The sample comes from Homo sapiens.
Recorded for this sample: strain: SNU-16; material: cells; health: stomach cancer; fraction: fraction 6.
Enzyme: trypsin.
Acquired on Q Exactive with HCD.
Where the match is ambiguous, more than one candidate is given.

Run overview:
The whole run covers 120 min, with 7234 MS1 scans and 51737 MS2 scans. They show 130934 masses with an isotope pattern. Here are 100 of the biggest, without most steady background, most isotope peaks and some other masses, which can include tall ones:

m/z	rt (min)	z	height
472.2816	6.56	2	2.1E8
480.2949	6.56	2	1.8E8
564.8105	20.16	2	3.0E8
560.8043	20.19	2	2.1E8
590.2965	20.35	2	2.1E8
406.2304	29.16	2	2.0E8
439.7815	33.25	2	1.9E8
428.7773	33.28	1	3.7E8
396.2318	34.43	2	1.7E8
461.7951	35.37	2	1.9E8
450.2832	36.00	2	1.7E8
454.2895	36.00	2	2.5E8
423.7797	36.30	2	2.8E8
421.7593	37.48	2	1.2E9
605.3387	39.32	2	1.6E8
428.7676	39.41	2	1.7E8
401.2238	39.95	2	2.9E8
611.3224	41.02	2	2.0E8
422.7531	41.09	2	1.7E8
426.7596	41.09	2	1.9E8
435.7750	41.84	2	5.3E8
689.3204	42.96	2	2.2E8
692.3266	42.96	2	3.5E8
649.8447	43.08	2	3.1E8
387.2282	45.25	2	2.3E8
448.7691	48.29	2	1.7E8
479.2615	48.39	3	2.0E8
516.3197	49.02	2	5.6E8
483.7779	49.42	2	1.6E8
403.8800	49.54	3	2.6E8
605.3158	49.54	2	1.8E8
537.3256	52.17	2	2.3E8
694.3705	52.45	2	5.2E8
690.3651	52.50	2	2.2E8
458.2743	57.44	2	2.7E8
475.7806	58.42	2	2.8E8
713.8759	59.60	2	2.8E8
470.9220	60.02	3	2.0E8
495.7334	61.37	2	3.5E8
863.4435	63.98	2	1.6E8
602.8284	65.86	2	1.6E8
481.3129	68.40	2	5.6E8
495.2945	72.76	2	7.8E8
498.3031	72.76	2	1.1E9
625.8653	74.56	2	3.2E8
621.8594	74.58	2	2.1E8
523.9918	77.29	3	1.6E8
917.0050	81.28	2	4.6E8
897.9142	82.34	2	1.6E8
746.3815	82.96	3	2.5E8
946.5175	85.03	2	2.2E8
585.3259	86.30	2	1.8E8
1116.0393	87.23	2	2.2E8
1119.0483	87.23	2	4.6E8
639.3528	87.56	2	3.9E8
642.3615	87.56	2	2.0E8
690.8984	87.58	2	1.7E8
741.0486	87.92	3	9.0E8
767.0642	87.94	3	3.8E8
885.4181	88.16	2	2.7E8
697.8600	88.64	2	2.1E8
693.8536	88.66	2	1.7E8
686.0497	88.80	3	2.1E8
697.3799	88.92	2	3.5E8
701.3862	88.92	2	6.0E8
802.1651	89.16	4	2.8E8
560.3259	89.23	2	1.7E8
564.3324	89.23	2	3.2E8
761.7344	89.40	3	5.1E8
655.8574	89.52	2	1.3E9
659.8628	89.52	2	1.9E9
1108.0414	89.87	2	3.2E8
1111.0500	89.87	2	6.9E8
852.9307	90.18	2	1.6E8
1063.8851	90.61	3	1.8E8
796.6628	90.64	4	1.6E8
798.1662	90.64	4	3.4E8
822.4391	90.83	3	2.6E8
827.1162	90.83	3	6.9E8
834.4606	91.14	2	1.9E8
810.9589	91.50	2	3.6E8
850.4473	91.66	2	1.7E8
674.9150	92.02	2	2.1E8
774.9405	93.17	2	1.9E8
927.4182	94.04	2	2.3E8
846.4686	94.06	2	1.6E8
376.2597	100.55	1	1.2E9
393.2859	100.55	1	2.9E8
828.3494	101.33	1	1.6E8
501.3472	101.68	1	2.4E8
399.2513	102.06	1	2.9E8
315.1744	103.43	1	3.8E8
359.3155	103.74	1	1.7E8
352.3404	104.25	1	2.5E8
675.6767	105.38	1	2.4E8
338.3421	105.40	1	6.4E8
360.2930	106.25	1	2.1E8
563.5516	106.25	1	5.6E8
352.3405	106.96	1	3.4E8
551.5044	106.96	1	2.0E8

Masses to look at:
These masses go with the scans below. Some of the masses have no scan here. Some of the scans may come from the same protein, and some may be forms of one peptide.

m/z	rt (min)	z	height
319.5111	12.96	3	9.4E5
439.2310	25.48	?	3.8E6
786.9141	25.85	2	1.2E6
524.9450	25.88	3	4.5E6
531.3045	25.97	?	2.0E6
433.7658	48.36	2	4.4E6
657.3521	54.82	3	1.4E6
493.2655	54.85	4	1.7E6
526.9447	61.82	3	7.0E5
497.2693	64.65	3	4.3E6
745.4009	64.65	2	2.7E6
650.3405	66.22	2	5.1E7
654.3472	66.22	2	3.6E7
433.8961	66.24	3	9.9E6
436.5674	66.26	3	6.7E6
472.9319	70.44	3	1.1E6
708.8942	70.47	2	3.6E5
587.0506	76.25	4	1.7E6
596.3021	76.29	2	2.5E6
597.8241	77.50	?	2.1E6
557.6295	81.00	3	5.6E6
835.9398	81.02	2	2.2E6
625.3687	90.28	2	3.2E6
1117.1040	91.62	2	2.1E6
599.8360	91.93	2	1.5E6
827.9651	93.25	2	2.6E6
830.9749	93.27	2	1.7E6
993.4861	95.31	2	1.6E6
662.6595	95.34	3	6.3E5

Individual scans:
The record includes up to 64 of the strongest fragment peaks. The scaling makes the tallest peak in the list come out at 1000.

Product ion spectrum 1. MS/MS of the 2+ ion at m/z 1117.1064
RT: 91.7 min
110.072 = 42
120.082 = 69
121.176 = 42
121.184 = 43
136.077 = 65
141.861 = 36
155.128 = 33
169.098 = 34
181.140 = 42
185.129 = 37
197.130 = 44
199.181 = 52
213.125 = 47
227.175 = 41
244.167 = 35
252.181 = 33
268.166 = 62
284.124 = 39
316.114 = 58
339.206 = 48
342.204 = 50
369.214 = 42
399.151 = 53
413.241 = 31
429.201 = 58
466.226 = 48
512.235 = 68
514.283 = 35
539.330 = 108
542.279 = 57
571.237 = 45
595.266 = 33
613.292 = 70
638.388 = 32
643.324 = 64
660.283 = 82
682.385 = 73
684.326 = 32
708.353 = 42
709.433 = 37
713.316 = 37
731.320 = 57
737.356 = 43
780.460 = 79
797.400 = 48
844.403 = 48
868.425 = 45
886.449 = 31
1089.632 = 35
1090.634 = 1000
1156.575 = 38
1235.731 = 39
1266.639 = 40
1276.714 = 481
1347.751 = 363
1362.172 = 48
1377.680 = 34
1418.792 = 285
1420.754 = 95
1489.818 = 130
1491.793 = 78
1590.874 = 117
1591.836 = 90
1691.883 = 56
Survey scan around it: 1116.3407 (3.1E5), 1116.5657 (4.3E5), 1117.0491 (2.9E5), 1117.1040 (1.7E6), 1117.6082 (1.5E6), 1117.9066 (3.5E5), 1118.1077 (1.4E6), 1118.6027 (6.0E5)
Peaks accounted for: y1 = 181.140, a2 = 199.181, b2 = 227.175, internal-DAE = 316.114, y3 = 339.206, b3 = 342.204, b4 = 413.241, internal-IDAE = 429.201, y5 = 539.330, b5 = 542.279, y6 = 638.388, b6 = 643.324, y7 = 709.433, y8 = 780.460, b8-H2O = 797.400, b9 = 886.449, y11 = 1090.634, y12 = 1276.714, y13 = 1347.751, y14 = 1418.792, y15 = 1489.818, y16 = 1590.874
Possible identities:
1. LIDAETTAAAWPNVAAVSITGR[Label:13C(6)], 0.99
Protein: Triokinase/FMN cyclase (TKFC, Q3LXA3)

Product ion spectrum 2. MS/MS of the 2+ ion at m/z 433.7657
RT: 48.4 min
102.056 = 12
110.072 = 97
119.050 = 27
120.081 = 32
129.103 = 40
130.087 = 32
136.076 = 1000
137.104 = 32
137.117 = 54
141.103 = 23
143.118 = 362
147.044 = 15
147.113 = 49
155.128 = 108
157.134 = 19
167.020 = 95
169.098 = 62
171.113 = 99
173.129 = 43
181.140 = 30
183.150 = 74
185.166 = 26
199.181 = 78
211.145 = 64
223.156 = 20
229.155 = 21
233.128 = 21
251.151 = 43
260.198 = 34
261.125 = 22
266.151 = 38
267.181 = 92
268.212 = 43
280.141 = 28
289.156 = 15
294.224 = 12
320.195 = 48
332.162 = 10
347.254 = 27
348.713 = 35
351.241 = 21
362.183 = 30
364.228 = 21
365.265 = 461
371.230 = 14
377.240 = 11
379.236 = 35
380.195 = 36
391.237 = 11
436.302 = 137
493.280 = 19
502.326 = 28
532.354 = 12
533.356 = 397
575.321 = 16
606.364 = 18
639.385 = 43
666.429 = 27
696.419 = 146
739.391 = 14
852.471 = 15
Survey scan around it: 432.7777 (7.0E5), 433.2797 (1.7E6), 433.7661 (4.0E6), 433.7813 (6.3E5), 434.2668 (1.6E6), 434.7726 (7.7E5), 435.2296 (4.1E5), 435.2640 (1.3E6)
Peaks accounted for: imm Y = 136.076, y1-H2O = 137.117, internal-PA-CO = 141.103, a2 = 143.118, y1 = 155.128, internal-PA = 169.098, b2 = 171.113, internal-PL-CO = 183.150, internal-PL = 211.145, internal-YP-CO = 233.128, internal-YP = 261.125, internal-PAP = 266.151, y5^2 = 267.181, y2 = 268.212, internal-YPA = 332.162, y3-H2O = 347.254, y6^2 = 348.713, y3 = 365.265, internal-PAPL = 379.236, y4 = 436.302, y5 = 533.356, y6 = 696.419
Possible identities:
1. GLYPAPLK[Label:13C(6)15N(2)], 0.99
Protein: Trifunctional enzyme subunit alpha, mitochondrial (HADHA, P40939)

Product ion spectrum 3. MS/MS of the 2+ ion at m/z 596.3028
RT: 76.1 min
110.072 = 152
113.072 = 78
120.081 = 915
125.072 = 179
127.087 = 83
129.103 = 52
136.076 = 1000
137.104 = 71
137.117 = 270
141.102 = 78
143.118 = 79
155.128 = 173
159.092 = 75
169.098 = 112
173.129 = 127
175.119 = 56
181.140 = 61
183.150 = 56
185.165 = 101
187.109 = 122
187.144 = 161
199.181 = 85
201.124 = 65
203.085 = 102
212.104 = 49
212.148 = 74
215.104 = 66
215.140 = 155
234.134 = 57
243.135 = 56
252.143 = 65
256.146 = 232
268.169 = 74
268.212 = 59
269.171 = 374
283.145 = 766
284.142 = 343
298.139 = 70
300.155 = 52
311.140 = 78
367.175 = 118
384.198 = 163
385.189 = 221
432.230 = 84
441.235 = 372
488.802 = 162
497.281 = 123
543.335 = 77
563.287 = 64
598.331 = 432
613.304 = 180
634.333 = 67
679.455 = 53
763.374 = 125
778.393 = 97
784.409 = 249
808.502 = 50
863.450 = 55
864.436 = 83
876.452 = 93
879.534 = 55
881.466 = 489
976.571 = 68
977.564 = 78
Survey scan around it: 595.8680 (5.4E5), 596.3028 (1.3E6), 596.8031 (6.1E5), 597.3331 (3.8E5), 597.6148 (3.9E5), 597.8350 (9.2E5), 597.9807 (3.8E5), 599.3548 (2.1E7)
Peaks accounted for: imm F = 120.081, imm Y = 136.076, y1-H2O = 137.117, y1 = 155.128, imm W = 159.092, internal-TI-CO = 187.144, internal-TI = 215.140, y2-NH3 = 252.143, internal-PW-CO = 256.146, y2 = 269.171, a2 = 283.145, internal-PW = 284.142, b2 = 311.140, y3-NH3 = 367.175, y3 = 384.198, internal-PWT = 385.189, y7-H2O^2 = 432.230, y7^2 = 441.235, y4 = 497.281, y5 = 598.331, internal-PWTID = 613.304, y6 = 784.409, y7-H2O = 863.450, y7-NH3 = 864.436, y7 = 881.466
Possible identities:
1. FYPWTIDNK[Label:13C(6)15N(2)], 0.99
Protein: Alpha- and gamma-adaptin-binding protein p34 (AAGAB, Q6PD74)

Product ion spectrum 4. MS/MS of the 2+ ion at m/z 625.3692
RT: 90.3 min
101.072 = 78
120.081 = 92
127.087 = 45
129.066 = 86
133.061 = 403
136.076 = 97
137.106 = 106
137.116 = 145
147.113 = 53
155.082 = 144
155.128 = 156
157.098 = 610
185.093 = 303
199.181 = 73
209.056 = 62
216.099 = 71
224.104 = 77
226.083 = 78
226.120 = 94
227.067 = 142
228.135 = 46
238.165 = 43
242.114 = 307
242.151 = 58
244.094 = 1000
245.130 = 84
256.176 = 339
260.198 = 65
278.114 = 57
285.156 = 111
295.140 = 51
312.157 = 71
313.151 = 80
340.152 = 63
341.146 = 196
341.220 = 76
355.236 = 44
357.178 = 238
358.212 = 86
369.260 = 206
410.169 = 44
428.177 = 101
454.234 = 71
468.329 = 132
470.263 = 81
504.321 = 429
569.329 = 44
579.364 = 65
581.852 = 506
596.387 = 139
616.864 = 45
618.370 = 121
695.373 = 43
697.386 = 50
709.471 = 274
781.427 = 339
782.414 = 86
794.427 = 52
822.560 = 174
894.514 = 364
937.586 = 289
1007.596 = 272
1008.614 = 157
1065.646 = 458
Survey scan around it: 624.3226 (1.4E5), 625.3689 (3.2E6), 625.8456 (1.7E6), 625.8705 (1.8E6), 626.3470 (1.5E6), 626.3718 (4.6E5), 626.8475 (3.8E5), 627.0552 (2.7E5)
Peaks accounted for: imm Q = 101.072, internal-PG-CO = 127.087, internal-GA = 129.066, y1-H2O = 137.116, internal-PG = 155.082, y1 = 155.128, a2 = 157.098, b2 = 185.093, b3-H2O = 224.104, internal-PGA = 226.120, internal-QV = 228.135, y2-H2O = 238.165, b3 = 242.114, internal-LQ = 242.151, internal-GAD = 244.094, y2 = 256.176, a4 = 285.156, b4-H2O = 295.140, b4 = 313.151, internal-PGAD = 341.146, internal-LQV = 341.220, y6^2 = 355.236, internal-GADL = 357.178, y3 = 369.260, b5-H2O = 410.169, b5 = 428.177, internal-PGADL = 454.234, y4 = 468.329, internal-DLLQ = 470.263, y5-NH3 = 579.364, y11^2 = 581.852, y5 = 596.387, y6 = 709.471, b8 = 782.414, y7 = 822.560, y8 = 937.586, y9 = 1008.614, y10 = 1065.646
Possible identities:
1. SPGADLLQVLTK[Label:13C(6)15N(2)], 0.99
Protein: Triokinase/FMN cyclase (TKFC, Q3LXA3)

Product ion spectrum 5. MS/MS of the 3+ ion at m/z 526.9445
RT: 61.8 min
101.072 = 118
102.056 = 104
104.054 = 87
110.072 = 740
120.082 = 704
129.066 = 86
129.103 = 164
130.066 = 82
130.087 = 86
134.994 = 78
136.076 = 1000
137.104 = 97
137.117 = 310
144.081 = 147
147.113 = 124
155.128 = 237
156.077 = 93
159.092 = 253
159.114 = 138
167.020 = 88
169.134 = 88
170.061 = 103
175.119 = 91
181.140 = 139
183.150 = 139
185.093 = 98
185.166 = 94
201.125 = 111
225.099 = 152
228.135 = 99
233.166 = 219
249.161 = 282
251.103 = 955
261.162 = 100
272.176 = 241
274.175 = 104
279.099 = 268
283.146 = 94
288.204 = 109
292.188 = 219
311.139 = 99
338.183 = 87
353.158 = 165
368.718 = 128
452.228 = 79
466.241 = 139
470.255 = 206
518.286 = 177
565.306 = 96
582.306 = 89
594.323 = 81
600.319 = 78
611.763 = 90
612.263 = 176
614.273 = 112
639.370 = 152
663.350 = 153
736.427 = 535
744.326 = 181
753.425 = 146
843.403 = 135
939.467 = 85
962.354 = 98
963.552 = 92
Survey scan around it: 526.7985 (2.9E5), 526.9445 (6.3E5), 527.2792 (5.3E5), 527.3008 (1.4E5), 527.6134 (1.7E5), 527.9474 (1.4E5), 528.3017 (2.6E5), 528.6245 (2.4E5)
Peaks accounted for: imm Q = 101.072, imm H = 110.072, imm F = 120.082, imm Y = 136.076, y1-H2O = 137.117, y1 = 155.128, internal-LS = 201.125, internal-SH = 225.099, internal-QV = 228.135, a2 = 251.103, y2-H2O = 274.175, b2 = 279.099, y2 = 292.188, internal-LSH = 338.183, internal-SHQ = 353.158, y6^2 = 368.718, internal-SHQV = 452.228, internal-LSHQ = 466.241, internal-PISFH = 582.306, y10^2 = 594.323, y5 = 639.370, y6 = 736.427, b6 = 744.326, b7 = 843.403, y8 = 963.552
Possible identities:
1. DYLSHQVPISFHK[Label:13C(6)15N(2)], 0.99
Protein: Beta-1,3-glucosyltransferase (B3GLCT, Q6Y288)

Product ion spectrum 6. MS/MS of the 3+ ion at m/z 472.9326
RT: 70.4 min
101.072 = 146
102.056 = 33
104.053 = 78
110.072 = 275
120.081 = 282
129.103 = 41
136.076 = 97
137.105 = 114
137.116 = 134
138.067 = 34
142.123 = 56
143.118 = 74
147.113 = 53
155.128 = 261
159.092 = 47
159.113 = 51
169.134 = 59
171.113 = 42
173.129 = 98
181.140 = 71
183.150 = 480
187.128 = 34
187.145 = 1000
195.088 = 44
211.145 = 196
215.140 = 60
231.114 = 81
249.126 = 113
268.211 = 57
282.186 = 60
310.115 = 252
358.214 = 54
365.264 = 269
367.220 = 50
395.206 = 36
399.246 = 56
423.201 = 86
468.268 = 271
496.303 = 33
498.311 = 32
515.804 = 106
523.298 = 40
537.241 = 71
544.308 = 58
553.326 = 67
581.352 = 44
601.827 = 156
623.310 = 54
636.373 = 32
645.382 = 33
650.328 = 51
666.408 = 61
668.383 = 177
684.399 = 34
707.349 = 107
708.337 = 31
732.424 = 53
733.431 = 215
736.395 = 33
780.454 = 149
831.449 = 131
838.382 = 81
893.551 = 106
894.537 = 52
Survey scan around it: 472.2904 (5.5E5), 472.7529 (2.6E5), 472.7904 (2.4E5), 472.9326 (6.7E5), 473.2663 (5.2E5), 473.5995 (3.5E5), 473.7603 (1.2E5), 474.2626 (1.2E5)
Peaks accounted for: imm M = 104.053, imm H = 110.072, y1-H2O = 137.116, y1 = 155.128, a2 = 187.145, b2 = 215.140, y2 = 268.211, internal-DGH = 310.115, y3 = 365.264, internal-IDGH = 423.201, y4 = 496.303, y9^2 = 515.804, y10^2 = 544.308, y5 = 553.326, y11^2 = 601.827, b12-NH3^2 = 623.310, y6 = 666.408, y7 = 780.454, y8 = 893.551
Possible identities:
1. TIDGHINLGMPLK[Label:13C(6)15N(2)], 0.99
Protein: Serine protease FAM111B (FAM111B, Q6SJ93)

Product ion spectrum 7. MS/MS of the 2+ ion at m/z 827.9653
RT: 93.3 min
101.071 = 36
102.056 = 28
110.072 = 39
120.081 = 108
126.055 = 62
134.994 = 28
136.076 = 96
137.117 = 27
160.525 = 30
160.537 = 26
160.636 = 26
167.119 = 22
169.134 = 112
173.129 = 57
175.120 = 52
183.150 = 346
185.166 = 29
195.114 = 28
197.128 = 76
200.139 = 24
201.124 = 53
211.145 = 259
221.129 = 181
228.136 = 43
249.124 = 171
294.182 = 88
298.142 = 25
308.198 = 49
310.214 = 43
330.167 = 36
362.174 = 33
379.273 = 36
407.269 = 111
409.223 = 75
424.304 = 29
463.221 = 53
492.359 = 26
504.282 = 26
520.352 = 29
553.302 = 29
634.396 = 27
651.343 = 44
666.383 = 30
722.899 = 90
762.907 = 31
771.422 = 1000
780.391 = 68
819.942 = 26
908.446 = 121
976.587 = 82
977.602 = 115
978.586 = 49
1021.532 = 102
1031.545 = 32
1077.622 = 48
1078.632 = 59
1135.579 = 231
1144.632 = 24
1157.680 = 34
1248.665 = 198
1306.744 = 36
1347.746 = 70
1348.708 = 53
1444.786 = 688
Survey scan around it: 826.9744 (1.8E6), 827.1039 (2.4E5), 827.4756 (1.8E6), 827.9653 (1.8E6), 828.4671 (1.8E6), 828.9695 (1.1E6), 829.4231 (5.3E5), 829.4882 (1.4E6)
Peaks accounted for: imm Q = 101.071, imm E = 102.056, imm Y = 136.076, internal-PP-CO = 167.119, internal-PV-CO = 169.134, y1 = 175.120, a2 = 183.150, internal-PP = 195.114, internal-PV = 197.128, internal-LN-CO = 200.139, b2 = 211.145, internal-LN = 228.136, internal-PPV = 294.182, b3 = 308.198, internal-PVL = 310.214, a4 = 379.273, b4 = 407.269, y3 = 409.223, a5 = 492.359, b5 = 520.352, b6 = 634.396, y5 = 651.343, y12^2 = 722.899, y13-NH3^2 = 762.907, y13^2 = 771.422, y6 = 780.391, y7 = 908.446, y8 = 1021.532, y9 = 1135.579, y10 = 1248.665, y11 = 1347.746, y12 = 1444.786
Possible identities:
1. LPPVLNLQELEAYR, 0.99
Protein: Syndetin (VPS50, Q96JG6)

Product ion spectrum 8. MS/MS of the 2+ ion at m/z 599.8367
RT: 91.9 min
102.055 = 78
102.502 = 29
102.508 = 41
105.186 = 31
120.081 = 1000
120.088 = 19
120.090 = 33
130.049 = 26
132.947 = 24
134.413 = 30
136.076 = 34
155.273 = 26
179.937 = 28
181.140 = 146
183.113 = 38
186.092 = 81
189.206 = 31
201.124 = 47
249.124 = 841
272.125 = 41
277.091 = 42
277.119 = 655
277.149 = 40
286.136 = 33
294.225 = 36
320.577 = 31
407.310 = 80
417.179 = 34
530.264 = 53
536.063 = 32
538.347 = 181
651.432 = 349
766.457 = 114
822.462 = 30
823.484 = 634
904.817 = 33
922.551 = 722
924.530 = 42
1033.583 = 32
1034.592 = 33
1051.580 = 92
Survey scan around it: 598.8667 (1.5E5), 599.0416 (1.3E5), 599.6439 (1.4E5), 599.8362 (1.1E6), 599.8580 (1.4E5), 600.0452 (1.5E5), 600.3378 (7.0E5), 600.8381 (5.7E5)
Peaks accounted for: imm E = 102.055, imm F = 120.081, y1 = 181.140, a2 = 249.124, internal-VGD = 272.125, b2 = 277.119, y2 = 294.225, y3 = 407.310, internal-GDIM = 417.179, y4 = 538.347, y5 = 651.432, y6 = 766.457, y7 = 823.484, y8 = 922.551, y9-H2O = 1033.583, y9-H2O iso1 = 1034.592, y9 = 1051.580
Possible identities:
1. FEVGDIMLIR[Label:13C(6)], 0.99
Protein: Purine nucleoside phosphorylase (PNP, P00491)

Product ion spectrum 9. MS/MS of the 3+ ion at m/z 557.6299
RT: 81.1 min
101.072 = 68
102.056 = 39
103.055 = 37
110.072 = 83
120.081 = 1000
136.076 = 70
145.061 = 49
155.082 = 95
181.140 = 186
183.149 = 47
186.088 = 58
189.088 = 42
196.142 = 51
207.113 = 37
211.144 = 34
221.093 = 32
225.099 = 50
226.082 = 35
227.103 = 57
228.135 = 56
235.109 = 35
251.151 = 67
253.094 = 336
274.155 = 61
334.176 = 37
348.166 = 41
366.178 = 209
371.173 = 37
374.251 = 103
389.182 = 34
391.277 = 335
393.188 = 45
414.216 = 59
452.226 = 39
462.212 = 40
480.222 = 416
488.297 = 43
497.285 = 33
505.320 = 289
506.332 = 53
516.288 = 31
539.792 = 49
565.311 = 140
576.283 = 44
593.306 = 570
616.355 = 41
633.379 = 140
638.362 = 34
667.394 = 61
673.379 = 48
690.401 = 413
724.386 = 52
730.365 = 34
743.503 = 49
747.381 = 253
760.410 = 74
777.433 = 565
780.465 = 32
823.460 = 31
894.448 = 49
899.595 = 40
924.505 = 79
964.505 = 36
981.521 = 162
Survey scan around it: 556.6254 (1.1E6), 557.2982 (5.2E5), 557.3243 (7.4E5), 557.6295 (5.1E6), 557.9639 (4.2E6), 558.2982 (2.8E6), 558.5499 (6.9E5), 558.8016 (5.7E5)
Peaks accounted for: imm Q = 101.072, imm H = 110.072, imm F = 120.081, internal-SG = 145.061, internal-PG = 155.082, y1 = 181.140, internal-LP-CO = 183.149, internal-GQ = 186.088, y3^2 = 196.142, internal-FS-CO = 207.113, internal-LP = 211.144, a2 = 225.099, internal-IN = 228.135, internal-FS = 235.109, internal-HI = 251.151, b2 = 253.094, b3-H2O = 348.166, b3 = 366.178, y3-NH3 = 374.251, internal-PGFS = 389.182, y3 = 391.277, a4 = 452.226, b4-H2O = 462.212, b4 = 480.222, y4-NH3 = 488.297, y4 = 505.320, y10^2 = 539.792, a5 = 565.311, b5-NH3 = 576.283, b5 = 593.306, y5-NH3 = 616.355, y5 = 633.379, y6-NH3 = 673.379, y6 = 690.401, b7 = 747.381, y7-NH3 = 760.410, y7 = 777.433, b8 = 894.448, y8 = 924.505, y9-NH3 = 964.505, y9 = 981.521
Possible identities:
1. DHINLPGFSGQNPLR[Label:13C(6)], 0.99
Protein: Purine nucleoside phosphorylase (PNP, P00491)

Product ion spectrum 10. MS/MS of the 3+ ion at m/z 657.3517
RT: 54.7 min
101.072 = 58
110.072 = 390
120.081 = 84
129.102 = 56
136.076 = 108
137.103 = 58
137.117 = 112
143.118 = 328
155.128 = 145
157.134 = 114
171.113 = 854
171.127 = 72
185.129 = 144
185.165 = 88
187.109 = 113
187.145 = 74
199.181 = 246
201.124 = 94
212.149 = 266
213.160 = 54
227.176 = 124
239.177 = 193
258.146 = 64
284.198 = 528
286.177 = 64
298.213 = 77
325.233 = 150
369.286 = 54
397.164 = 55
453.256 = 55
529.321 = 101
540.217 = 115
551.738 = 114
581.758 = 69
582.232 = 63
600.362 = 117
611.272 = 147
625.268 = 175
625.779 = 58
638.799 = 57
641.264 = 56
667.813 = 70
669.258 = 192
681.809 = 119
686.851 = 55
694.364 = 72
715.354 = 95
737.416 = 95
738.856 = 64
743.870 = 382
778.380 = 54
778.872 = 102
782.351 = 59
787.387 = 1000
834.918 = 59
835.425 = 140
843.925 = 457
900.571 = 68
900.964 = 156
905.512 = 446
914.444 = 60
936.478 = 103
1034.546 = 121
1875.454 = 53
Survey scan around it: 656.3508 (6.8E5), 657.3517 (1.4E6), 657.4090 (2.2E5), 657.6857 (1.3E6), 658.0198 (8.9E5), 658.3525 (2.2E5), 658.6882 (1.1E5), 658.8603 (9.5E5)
Peaks accounted for: imm H = 110.072, imm F = 120.081, y1-H2O = 137.117, a2 = 143.118, y1 = 155.128, internal-AL-CO = 157.134, b2 = 171.113, internal-AL = 185.129, internal-LL-CO = 199.181, internal-LS = 201.124, y2 = 212.149, internal-LL = 227.176, internal-LSG = 258.146, b3 = 284.198, internal-ALL = 298.213, y3 = 325.233, y9^2 = 453.256, y5 = 529.321, y6 = 600.362, y14^2 = 686.851, y15^2 = 715.354, y7 = 737.416, y16^2 = 743.870, y17-H2O^2 = 778.380, y17-NH3^2 = 778.872, y17^2 = 787.387, y18-H2O^2 = 834.918, y18-NH3^2 = 835.425, y18^2 = 843.925, y9 = 905.512, b11 = 936.478, y10 = 1034.546
Possible identities:
1. VALLSGGGSGHEPAHAGFIGK[Label:13C(6)15N(2)], 0.99
Protein: Triokinase/FMN cyclase (TKFC, Q3LXA3)

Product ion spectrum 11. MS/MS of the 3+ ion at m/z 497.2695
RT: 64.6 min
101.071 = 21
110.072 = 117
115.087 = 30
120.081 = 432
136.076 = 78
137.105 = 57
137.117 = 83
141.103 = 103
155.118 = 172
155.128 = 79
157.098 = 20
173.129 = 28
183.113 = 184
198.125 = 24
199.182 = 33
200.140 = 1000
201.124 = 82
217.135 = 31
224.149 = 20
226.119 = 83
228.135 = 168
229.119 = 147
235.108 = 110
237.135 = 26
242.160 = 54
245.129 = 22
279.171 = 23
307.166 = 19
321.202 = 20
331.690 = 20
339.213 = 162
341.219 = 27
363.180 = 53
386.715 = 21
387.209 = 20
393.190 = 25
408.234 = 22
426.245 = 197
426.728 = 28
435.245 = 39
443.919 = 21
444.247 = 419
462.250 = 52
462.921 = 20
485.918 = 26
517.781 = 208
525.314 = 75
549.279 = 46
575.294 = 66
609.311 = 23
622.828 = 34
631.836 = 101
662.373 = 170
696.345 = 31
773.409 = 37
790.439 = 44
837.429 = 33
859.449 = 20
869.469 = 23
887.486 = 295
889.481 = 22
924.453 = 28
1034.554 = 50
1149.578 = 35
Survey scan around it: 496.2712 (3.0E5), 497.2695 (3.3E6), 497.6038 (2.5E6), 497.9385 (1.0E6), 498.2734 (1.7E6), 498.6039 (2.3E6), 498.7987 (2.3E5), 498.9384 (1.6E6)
Peaks accounted for: imm Q = 101.071, imm H = 110.072, imm F = 120.081, y1-H2O = 137.117, y1 = 155.128, internal-PQ-CO = 198.125, a2 = 200.140, internal-LD-CO = 201.124, internal-FP-CO = 217.135, y2-H2O = 224.149, internal-PQ = 226.119, b2 = 228.135, internal-LD = 229.119, internal-HV = 237.135, y2 = 242.160, internal-FP = 245.129, y3-H2O = 321.202, y6^2 = 331.690, y3 = 339.213, b3 = 341.219, internal-PQH = 363.180, y7-H2O^2 = 386.715, y7-NH3^2 = 387.209, y4-H2O = 408.234, y4 = 426.245, y8-H2O^2 = 435.245, y8^2 = 444.247, internal-PQHV = 462.250, y9^2 = 517.781, y5 = 525.314, internal-PQHVS = 549.279, y10^2 = 575.294, y11-H2O^2 = 622.828, y11^2 = 631.836, y6 = 662.373, y7-NH3 = 773.409, y7 = 790.439, y8-H2O = 869.469, y8 = 887.486, y9 = 1034.554, y10 = 1149.578
Possible identities:
1. NILDFPQHVSPSK[Label:13C(6)15N(2)], 0.99
Protein: Thimet oligopeptidase (THOP1, P52888)

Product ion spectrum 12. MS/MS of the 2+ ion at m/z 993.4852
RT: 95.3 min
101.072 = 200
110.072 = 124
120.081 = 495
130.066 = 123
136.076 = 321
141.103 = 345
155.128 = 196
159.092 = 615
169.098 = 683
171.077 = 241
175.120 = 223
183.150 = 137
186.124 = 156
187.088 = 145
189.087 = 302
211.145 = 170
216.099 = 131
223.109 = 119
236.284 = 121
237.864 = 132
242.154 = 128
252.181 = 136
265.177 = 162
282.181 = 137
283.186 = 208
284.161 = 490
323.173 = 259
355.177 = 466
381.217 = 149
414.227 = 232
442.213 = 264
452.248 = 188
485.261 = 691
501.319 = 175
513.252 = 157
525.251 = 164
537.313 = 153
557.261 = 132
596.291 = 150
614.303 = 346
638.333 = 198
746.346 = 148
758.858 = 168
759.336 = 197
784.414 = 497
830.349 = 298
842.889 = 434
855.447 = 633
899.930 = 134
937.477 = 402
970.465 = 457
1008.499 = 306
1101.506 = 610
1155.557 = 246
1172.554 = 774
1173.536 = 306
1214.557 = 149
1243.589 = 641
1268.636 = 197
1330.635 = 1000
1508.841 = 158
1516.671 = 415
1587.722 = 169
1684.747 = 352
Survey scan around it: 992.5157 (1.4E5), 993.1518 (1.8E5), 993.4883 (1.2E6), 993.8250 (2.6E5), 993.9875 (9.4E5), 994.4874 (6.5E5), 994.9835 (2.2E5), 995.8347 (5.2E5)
Peaks accounted for: imm Q = 101.072, internal-PA-CO = 141.103, y1 = 155.128, imm W = 159.092, internal-PA = 169.098, b2-H2O = 171.077, internal-LP-CO = 183.150, b2 = 189.087, internal-LP = 211.145, y2-H2O = 265.177, internal-LPA = 282.181, y2 = 283.186, b3-H2O = 284.161, internal-PAW = 355.177, b4-H2O = 381.217, y3 = 414.227, b5-H2O = 452.248, y4 = 485.261, y5-H2O = 596.291, y5 = 614.303, b6-H2O = 638.333, y14^2 = 758.858, y7 = 784.414, y16^2 = 842.889, y8 = 855.447, y9 = 970.465, y10 = 1101.506, y11 = 1172.554, y12 = 1243.589, y13 = 1330.635, y15 = 1587.722
Possible identities:
1. TSLPAWSAAMDAGLEAMQK[Label:13C(6)15N(2)], 0.99
Protein: Triokinase/FMN cyclase (TKFC, Q3LXA3)

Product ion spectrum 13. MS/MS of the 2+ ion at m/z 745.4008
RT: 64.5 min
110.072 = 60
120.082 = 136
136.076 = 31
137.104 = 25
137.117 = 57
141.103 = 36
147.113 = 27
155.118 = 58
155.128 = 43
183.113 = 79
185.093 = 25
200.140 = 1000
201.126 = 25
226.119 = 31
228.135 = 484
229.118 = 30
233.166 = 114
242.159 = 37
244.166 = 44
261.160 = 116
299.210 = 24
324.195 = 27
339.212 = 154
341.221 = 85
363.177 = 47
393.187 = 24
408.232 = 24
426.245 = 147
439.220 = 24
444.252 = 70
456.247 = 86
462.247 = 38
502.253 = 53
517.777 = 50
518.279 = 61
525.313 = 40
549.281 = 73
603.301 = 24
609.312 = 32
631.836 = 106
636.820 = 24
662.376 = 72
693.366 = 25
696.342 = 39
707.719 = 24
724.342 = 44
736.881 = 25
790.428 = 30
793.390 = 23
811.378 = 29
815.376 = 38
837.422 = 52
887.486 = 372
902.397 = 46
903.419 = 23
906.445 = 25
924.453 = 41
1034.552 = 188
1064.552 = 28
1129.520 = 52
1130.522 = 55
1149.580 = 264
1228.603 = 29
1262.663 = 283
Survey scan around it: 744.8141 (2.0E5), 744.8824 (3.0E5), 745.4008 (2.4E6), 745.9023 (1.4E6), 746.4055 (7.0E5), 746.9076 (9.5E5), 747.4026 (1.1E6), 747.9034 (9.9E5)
Same neutral mass as scan 11, in a different charge state and at about the same time. Recurring here: that scan's y6, y7, y8, y8^2, y9, y9^2, y10 and y11^2.
Peaks accounted for: imm H = 110.072, imm F = 120.082, y1-H2O = 137.117, y1 = 155.128, internal-SP = 185.093, a2 = 200.140, internal-LD-CO = 201.126, internal-PQ = 226.119, b2 = 228.135, internal-LD = 229.118, y2 = 242.159, b3-NH3 = 324.195, y3 = 339.212, b3 = 341.221, internal-PQH = 363.177, y4-H2O = 408.232, y4 = 426.245, b4-NH3 = 439.220, y8^2 = 444.252, b4 = 456.247, internal-PQHV = 462.247, y9^2 = 517.777, y9^2 iso1 = 518.279, y5 = 525.313, internal-PQHVS = 549.281, y11^2 = 631.836, y6 = 662.376, p-NH3^2 = 736.881, y7 = 790.428, y8 = 887.486, y9 = 1034.552, b9 = 1064.552, y10 = 1149.580, y11 = 1262.663
Possible identities:
1. NILDFPQHVSPSK[Label:13C(6)15N(2)], 0.99
Protein: Thimet oligopeptidase (THOP1, P52888)

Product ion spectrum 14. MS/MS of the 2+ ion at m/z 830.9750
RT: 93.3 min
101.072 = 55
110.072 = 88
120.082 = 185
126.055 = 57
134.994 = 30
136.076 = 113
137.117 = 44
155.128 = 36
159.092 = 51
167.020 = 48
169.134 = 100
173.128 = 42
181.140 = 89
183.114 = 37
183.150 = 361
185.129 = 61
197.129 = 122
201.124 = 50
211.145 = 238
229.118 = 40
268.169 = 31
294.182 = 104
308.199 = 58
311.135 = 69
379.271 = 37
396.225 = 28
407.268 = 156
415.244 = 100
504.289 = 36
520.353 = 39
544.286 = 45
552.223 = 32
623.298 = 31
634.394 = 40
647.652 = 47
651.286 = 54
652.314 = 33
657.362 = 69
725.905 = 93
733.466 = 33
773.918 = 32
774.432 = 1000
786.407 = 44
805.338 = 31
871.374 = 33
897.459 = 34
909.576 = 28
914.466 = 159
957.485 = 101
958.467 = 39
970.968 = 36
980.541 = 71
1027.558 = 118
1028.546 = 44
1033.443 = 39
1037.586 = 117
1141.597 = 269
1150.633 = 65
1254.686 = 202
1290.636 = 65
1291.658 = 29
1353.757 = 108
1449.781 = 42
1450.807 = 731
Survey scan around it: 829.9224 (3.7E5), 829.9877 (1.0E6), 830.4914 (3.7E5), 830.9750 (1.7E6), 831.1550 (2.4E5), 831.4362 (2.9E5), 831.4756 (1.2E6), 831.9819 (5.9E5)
Relative to scan 7, the neutral mass is about 6.02 Da heavier. Shared peaks include that scan's b2, b3, b4, b5 and b6. Shifted by that mass: scan 7's y1 to 181.140, y3 to 415.244, y5 to 657.362, y6 to 786.407, y7 to 914.466.
Peaks accounted for: imm Q = 101.072, imm Y = 136.076, internal-PV-CO = 169.134, y1 = 181.140, a2 = 183.150, internal-PV = 197.129, b2 = 211.145, internal-PPV = 294.182, b3 = 308.199, a4 = 379.271, b4 = 407.268, y3 = 415.244, b5 = 520.353, y4 = 544.286, b6 = 634.394, y5 = 657.362, y12^2 = 725.905, y13^2 = 774.432, y6 = 786.407, y7 = 914.466, y8 = 1027.558, y9 = 1141.597, y10 = 1254.686, y11 = 1353.757, y12 = 1450.807
Possible identities:
1. LPPVLNLQELEAYR[Label:13C(6)], 0.99
Protein: Syndetin (VPS50, Q96JG6)

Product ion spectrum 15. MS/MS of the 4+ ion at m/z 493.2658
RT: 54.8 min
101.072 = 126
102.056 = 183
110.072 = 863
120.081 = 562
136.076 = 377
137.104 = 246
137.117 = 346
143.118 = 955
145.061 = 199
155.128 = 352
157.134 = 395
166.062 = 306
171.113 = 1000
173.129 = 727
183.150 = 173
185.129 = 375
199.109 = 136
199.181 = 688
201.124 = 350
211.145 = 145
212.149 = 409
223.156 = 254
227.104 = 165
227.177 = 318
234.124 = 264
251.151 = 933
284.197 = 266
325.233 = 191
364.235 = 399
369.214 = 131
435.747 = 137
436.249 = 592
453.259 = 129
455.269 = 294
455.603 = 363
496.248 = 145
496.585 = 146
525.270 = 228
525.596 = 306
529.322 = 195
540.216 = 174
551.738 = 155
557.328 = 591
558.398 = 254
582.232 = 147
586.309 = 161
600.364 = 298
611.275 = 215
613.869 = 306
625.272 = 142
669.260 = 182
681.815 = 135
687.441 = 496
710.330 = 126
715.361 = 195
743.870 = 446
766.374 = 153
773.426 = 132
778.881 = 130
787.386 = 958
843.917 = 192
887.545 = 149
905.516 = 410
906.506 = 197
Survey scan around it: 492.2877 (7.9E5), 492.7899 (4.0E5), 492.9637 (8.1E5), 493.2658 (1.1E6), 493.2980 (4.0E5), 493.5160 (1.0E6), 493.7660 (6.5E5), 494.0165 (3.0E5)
The same neutral mass as scan 10, in a different charge state and at about the same time. Recurring here: that scan's y3, y5, y6, y9, y9^2, y15^2, y16^2 and y17^2.
Peaks accounted for: imm E = 102.056, imm H = 110.072, imm F = 120.081, y1-H2O = 137.117, a2 = 143.118, y1 = 155.128, b2 = 171.113, y2 = 212.149, b3 = 284.197, y3 = 325.233, y7^2 = 369.214, y9^2 = 453.259, y16^3 = 496.248, y16^3 iso1 = 496.585, y5 = 529.322, y11^2 = 586.309, y6 = 600.364, y15^2 = 715.361, y16^2 = 743.870, y17-NH3^2 = 778.881, y17^2 = 787.386, y9 = 905.516
Possible identities:
1. VALLSGGGSGHEPAHAGFIGK[Label:13C(6)15N(2)], 0.99
Protein: Triokinase/FMN cyclase (TKFC, Q3LXA3)

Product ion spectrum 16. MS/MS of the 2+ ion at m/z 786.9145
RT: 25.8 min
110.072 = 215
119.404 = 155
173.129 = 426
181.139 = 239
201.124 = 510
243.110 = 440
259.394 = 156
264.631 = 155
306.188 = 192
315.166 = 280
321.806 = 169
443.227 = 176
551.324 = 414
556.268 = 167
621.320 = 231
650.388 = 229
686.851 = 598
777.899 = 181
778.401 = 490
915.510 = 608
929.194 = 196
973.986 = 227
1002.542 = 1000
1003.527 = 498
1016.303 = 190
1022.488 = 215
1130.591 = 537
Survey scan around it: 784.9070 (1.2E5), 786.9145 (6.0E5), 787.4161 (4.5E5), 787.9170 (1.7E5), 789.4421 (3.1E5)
Peaks accounted for: imm H = 110.072, a2 = 173.129, y1 = 181.139, b2 = 201.124, internal-NQ = 243.110, b3 = 315.166, b4 = 443.227, y4 = 551.324, y11-NH3^2 = 621.320, y5 = 650.388, y12^2 = 686.851, p-H2O^2 = 777.899, p-NH3^2 = 778.401, y8 = 915.510, y9 = 1002.542, b10 = 1022.488, y10 = 1130.591
Possible identities:
1. SINQQSGAHVELQR[Label:13C(6)], 0.99
Protein: Far upstream element-binding protein 3 (FUBP3, Q96I24)

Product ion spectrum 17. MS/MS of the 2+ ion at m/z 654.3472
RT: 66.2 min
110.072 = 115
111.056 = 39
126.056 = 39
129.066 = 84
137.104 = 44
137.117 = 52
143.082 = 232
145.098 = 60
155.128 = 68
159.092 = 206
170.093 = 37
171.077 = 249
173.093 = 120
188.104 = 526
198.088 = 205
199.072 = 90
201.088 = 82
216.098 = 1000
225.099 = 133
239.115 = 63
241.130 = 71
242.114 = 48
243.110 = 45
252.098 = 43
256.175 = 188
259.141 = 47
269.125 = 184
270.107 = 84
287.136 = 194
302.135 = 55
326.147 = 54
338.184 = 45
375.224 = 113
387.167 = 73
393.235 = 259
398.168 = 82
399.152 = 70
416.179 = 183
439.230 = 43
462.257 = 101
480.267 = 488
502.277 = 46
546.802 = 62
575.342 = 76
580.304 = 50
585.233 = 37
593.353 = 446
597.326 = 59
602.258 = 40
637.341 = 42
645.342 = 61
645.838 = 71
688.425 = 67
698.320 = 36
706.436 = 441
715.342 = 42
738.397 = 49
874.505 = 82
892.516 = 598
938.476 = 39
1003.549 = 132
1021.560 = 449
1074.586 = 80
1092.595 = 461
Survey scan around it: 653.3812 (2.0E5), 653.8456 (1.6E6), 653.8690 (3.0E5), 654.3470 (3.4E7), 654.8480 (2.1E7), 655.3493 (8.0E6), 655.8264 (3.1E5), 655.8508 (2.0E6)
Peaks accounted for: imm H = 110.072, y1-H2O = 137.117, internal-TA-CO = 145.098, y1 = 155.128, imm W = 159.092, internal-TA = 173.093, a2 = 188.104, b2-H2O = 198.088, b2-NH3 = 199.072, internal-AE = 201.088, b2 = 216.098, internal-SH = 225.099, internal-HT = 239.115, y2 = 256.175, a3 = 259.141, b3-H2O = 269.125, b3-NH3 = 270.107, b3 = 287.136, internal-TAE = 302.135, internal-SHT = 326.147, internal-LSH = 338.184, y3-H2O = 375.224, internal-AEW = 387.167, y3 = 393.235, b4-H2O = 398.168, b4-NH3 = 399.152, b4 = 416.179, internal-LSHT = 439.230, y4-H2O = 462.257, y4 = 480.267, y8-H2O^2 = 502.277, y9^2 = 546.802, y5-H2O = 575.342, b5-NH3 = 585.233, y5 = 593.353, y10^2 = 597.326, b5 = 602.258, p-H2O^2 = 645.342, p-NH3^2 = 645.838, y6-H2O = 688.425, b6-NH3 = 698.320, y6 = 706.436, b6 = 715.342, y7-H2O = 874.505, y7 = 892.516, y8-H2O = 1003.549, y8 = 1021.560, y9-H2O = 1074.586, y9 = 1092.595
Possible identities:
1. NTAEWLLSHTK[Label:13C(6)15N(2)], 0.99
Protein: Purine nucleoside phosphorylase (PNP, P00491)

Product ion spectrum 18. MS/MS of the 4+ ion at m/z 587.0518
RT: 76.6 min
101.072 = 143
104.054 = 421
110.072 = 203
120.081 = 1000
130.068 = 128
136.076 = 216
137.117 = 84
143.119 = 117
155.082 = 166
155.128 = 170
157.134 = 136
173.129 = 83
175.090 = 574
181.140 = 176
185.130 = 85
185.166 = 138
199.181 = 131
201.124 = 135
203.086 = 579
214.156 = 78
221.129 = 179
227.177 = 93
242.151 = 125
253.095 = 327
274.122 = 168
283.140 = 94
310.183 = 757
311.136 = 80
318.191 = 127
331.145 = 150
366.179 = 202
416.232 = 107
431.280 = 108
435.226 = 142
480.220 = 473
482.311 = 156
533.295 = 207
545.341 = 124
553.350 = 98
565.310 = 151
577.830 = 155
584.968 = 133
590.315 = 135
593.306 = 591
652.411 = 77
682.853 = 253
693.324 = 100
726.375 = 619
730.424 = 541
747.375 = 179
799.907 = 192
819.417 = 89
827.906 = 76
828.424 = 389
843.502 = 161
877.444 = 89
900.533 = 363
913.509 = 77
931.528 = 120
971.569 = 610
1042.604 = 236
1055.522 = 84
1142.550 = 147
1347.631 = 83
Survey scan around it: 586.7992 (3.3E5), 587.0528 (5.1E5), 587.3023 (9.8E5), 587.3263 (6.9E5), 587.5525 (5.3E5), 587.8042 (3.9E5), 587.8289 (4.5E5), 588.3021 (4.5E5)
Compared with scan 9, this peptide measures about 674.31 Da heavier. Shared peaks include scan 9's b2, b3, b4, b5, b7 and y1. Moved by the same mass, divided by the ion's charge: that scan's y3^2 to 533.295 (y9^2 here).
Peaks accounted for: imm Q = 101.072, imm H = 110.072, imm F = 120.081, internal-PG = 155.082, y1 = 181.140, b2 = 253.095, y2 = 310.183, b3 = 366.179, b4 = 480.220, y9^2 = 533.295, a5 = 565.310, y16^3 = 584.968, y10^2 = 590.315, b5 = 593.306, y12^2 = 682.853, y6 = 693.324, y13^2 = 726.375, b7 = 747.375, y14^2 = 799.907, y15-H2O^2 = 819.417, y15^2 = 828.424
Possible identities:
1. DHINLPGFSGQNPLR[Label:13C(6)]GPNDER[Label:13C(6)], 0.99
Protein: Purine nucleoside phosphorylase (PNP, P00491)

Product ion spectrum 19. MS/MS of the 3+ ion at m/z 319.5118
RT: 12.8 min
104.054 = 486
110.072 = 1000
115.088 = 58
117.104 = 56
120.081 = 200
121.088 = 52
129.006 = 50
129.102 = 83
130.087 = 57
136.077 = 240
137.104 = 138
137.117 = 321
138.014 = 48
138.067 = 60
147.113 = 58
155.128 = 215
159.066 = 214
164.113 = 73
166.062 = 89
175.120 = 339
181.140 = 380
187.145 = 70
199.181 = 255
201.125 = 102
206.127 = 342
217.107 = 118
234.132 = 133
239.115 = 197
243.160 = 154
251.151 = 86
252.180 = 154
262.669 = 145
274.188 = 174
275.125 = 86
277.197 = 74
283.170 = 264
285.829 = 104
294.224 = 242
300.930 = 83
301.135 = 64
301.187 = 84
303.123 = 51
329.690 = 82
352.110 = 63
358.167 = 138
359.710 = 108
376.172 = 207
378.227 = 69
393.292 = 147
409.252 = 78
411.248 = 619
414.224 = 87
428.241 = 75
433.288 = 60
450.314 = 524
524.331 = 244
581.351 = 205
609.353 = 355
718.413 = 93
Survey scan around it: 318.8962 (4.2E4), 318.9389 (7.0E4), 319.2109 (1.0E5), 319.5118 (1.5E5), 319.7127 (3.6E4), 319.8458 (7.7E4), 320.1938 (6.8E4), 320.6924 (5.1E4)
Peaks accounted for: imm M = 104.054, imm H = 110.072, y1-NH3 = 164.113, y1 = 181.140, b2 = 239.115, y2-NH3 = 277.197, y7^3 = 285.829, y2 = 294.224, b3-H2O = 358.167, y6^2 = 359.710, b3 = 376.172, y3 = 393.292, y7^2 = 428.241, y4-NH3 = 433.288, y4 = 450.314, y5 = 581.351, y6 = 718.413
Possible identities:
1. THHMGVIR[Label:13C(6)], 0.99
Protein: Iron-sulfur cluster assembly factor IBA57, mitochondrial (IBA57, Q5T440)

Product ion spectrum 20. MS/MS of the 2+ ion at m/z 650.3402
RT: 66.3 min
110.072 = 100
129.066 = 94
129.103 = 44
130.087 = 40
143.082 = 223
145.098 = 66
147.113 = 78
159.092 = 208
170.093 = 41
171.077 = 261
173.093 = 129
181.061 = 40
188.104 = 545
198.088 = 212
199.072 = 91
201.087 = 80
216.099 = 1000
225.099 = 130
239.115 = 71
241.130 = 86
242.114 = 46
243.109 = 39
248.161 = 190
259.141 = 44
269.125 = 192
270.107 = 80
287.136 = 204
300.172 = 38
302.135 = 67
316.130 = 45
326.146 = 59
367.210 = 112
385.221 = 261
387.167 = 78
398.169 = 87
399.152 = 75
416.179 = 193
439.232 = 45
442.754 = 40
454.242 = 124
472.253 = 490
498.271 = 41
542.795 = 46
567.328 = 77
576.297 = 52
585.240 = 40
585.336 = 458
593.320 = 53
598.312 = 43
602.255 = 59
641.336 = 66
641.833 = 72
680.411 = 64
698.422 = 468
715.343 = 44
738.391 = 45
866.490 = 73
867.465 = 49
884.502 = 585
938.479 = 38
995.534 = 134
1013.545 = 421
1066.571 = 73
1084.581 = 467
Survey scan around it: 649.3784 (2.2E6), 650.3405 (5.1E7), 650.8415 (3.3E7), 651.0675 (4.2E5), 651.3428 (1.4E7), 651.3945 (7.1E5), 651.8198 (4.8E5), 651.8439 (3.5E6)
Compared with scan 17, the neutral mass is about 8.01 Da lighter. Recurring here: that scan's b2, b3, b4, b5 and b6. Shifted by that mass: scan 17's y1 to 147.113, y2 to 248.161, y3 to 385.221, y4 to 472.253, y5 to 585.336.
Peaks accounted for: imm H = 110.072, y1-H2O = 129.103, y1-NH3 = 130.087, internal-TA-CO = 145.098, y1 = 147.113, imm W = 159.092, internal-TA = 173.093, a2 = 188.104, b2-H2O = 198.088, b2-NH3 = 199.072, internal-AE = 201.087, b2 = 216.099, internal-SH = 225.099, internal-HT = 239.115, y2 = 248.161, a3 = 259.141, b3-H2O = 269.125, b3-NH3 = 270.107, b3 = 287.136, internal-WL = 300.172, internal-TAE = 302.135, internal-EW = 316.130, internal-SHT = 326.146, y3-H2O = 367.210, y3 = 385.221, internal-AEW = 387.167, b4-H2O = 398.169, b4-NH3 = 399.152, b4 = 416.179, internal-LSHT = 439.232, y7^2 = 442.754, y4-H2O = 454.242, y4 = 472.253, y8-H2O^2 = 498.271, y9^2 = 542.795, y5-H2O = 567.328, y5 = 585.336, y10^2 = 593.320, b5 = 602.255, p-H2O^2 = 641.336, p-NH3^2 = 641.833, y6-H2O = 680.411, y6 = 698.422, b6 = 715.343, y7-H2O = 866.490, y7 = 884.502, y8-H2O = 995.534, y8 = 1013.545, y9-H2O = 1066.571, y9 = 1084.581
Possible identities:
1. NTAEWLLSHTK, 0.99
Protein: Purine nucleoside phosphorylase (PNP, P00491)

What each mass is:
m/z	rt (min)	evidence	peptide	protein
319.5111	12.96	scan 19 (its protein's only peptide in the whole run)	THHMGVIR[Label:13C(6)]	IBA57 (rests on one peptide)
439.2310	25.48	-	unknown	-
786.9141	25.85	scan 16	SINQQSGAHVELQR[Label:13C(6)]	FUBP3
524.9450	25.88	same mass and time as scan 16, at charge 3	SINQQSGAHVELQR[Label:13C(6)]	FUBP3
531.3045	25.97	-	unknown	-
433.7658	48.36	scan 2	GLYPAPLK[Label:13C(6)15N(2)]	HADHA
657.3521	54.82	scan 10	VALLSGGGSGHEPAHAGFIGK[Label:13C(6)15N(2)]	TKFC
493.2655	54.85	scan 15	VALLSGGGSGHEPAHAGFIGK[Label:13C(6)15N(2)]	TKFC
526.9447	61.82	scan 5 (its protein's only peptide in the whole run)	DYLSHQVPISFHK[Label:13C(6)15N(2)]	B3GLCT (rests on one peptide)
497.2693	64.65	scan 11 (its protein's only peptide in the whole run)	NILDFPQHVSPSK[Label:13C(6)15N(2)]	THOP1 (rests on one peptide)
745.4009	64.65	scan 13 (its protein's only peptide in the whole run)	NILDFPQHVSPSK[Label:13C(6)15N(2)]	THOP1 (rests on one peptide)
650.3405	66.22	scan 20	NTAEWLLSHTK	PNP
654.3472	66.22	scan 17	NTAEWLLSHTK[Label:13C(6)15N(2)]	PNP
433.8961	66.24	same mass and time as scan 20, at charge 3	NTAEWLLSHTK	PNP
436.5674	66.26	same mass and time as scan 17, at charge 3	NTAEWLLSHTK[Label:13C(6)15N(2)]	PNP
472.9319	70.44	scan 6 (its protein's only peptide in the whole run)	TIDGHINLGMPLK[Label:13C(6)15N(2)]	FAM111B (rests on one peptide)
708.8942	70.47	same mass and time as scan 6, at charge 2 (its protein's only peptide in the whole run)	TIDGHINLGMPLK[Label:13C(6)15N(2)]	FAM111B (rests on one peptide)
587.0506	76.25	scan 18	DHINLPGFSGQNPLR[Label:13C(6)]GPNDER[Label:13C(6)]	PNP
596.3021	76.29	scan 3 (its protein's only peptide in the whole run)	FYPWTIDNK[Label:13C(6)15N(2)]	AAGAB (rests on one peptide)
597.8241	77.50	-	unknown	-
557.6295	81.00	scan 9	DHINLPGFSGQNPLR[Label:13C(6)]	PNP
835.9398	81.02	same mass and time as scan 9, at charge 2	DHINLPGFSGQNPLR[Label:13C(6)]	PNP
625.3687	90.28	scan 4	SPGADLLQVLTK[Label:13C(6)15N(2)]	TKFC
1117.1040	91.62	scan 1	LIDAETTAAAWPNVAAVSITGR[Label:13C(6)]	TKFC
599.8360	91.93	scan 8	FEVGDIMLIR[Label:13C(6)]	PNP
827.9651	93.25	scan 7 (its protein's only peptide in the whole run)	LPPVLNLQELEAYR	VPS50 (rests on one peptide)
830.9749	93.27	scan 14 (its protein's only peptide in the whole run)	LPPVLNLQELEAYR[Label:13C(6)]	VPS50 (rests on one peptide)
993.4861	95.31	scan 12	TSLPAWSAAMDAGLEAMQK[Label:13C(6)15N(2)]	TKFC
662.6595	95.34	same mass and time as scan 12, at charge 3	TSLPAWSAAMDAGLEAMQK[Label:13C(6)15N(2)]	TKFC

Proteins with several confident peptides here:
- Scans 1, 4, 10, 12 and 15: 4 peptides of Triokinase/FMN cyclase (TKFC, Q3LXA3). These scans cover residues 49-69, 326-347, 466-484 and 511-522 of its 575 residues.
- Scans 8, 9, 17, 18 and 20: 4 peptides of Purine nucleoside phosphorylase (PNP, P00491). These scans cover residues 12-22 and 124-154 of its 289 residues.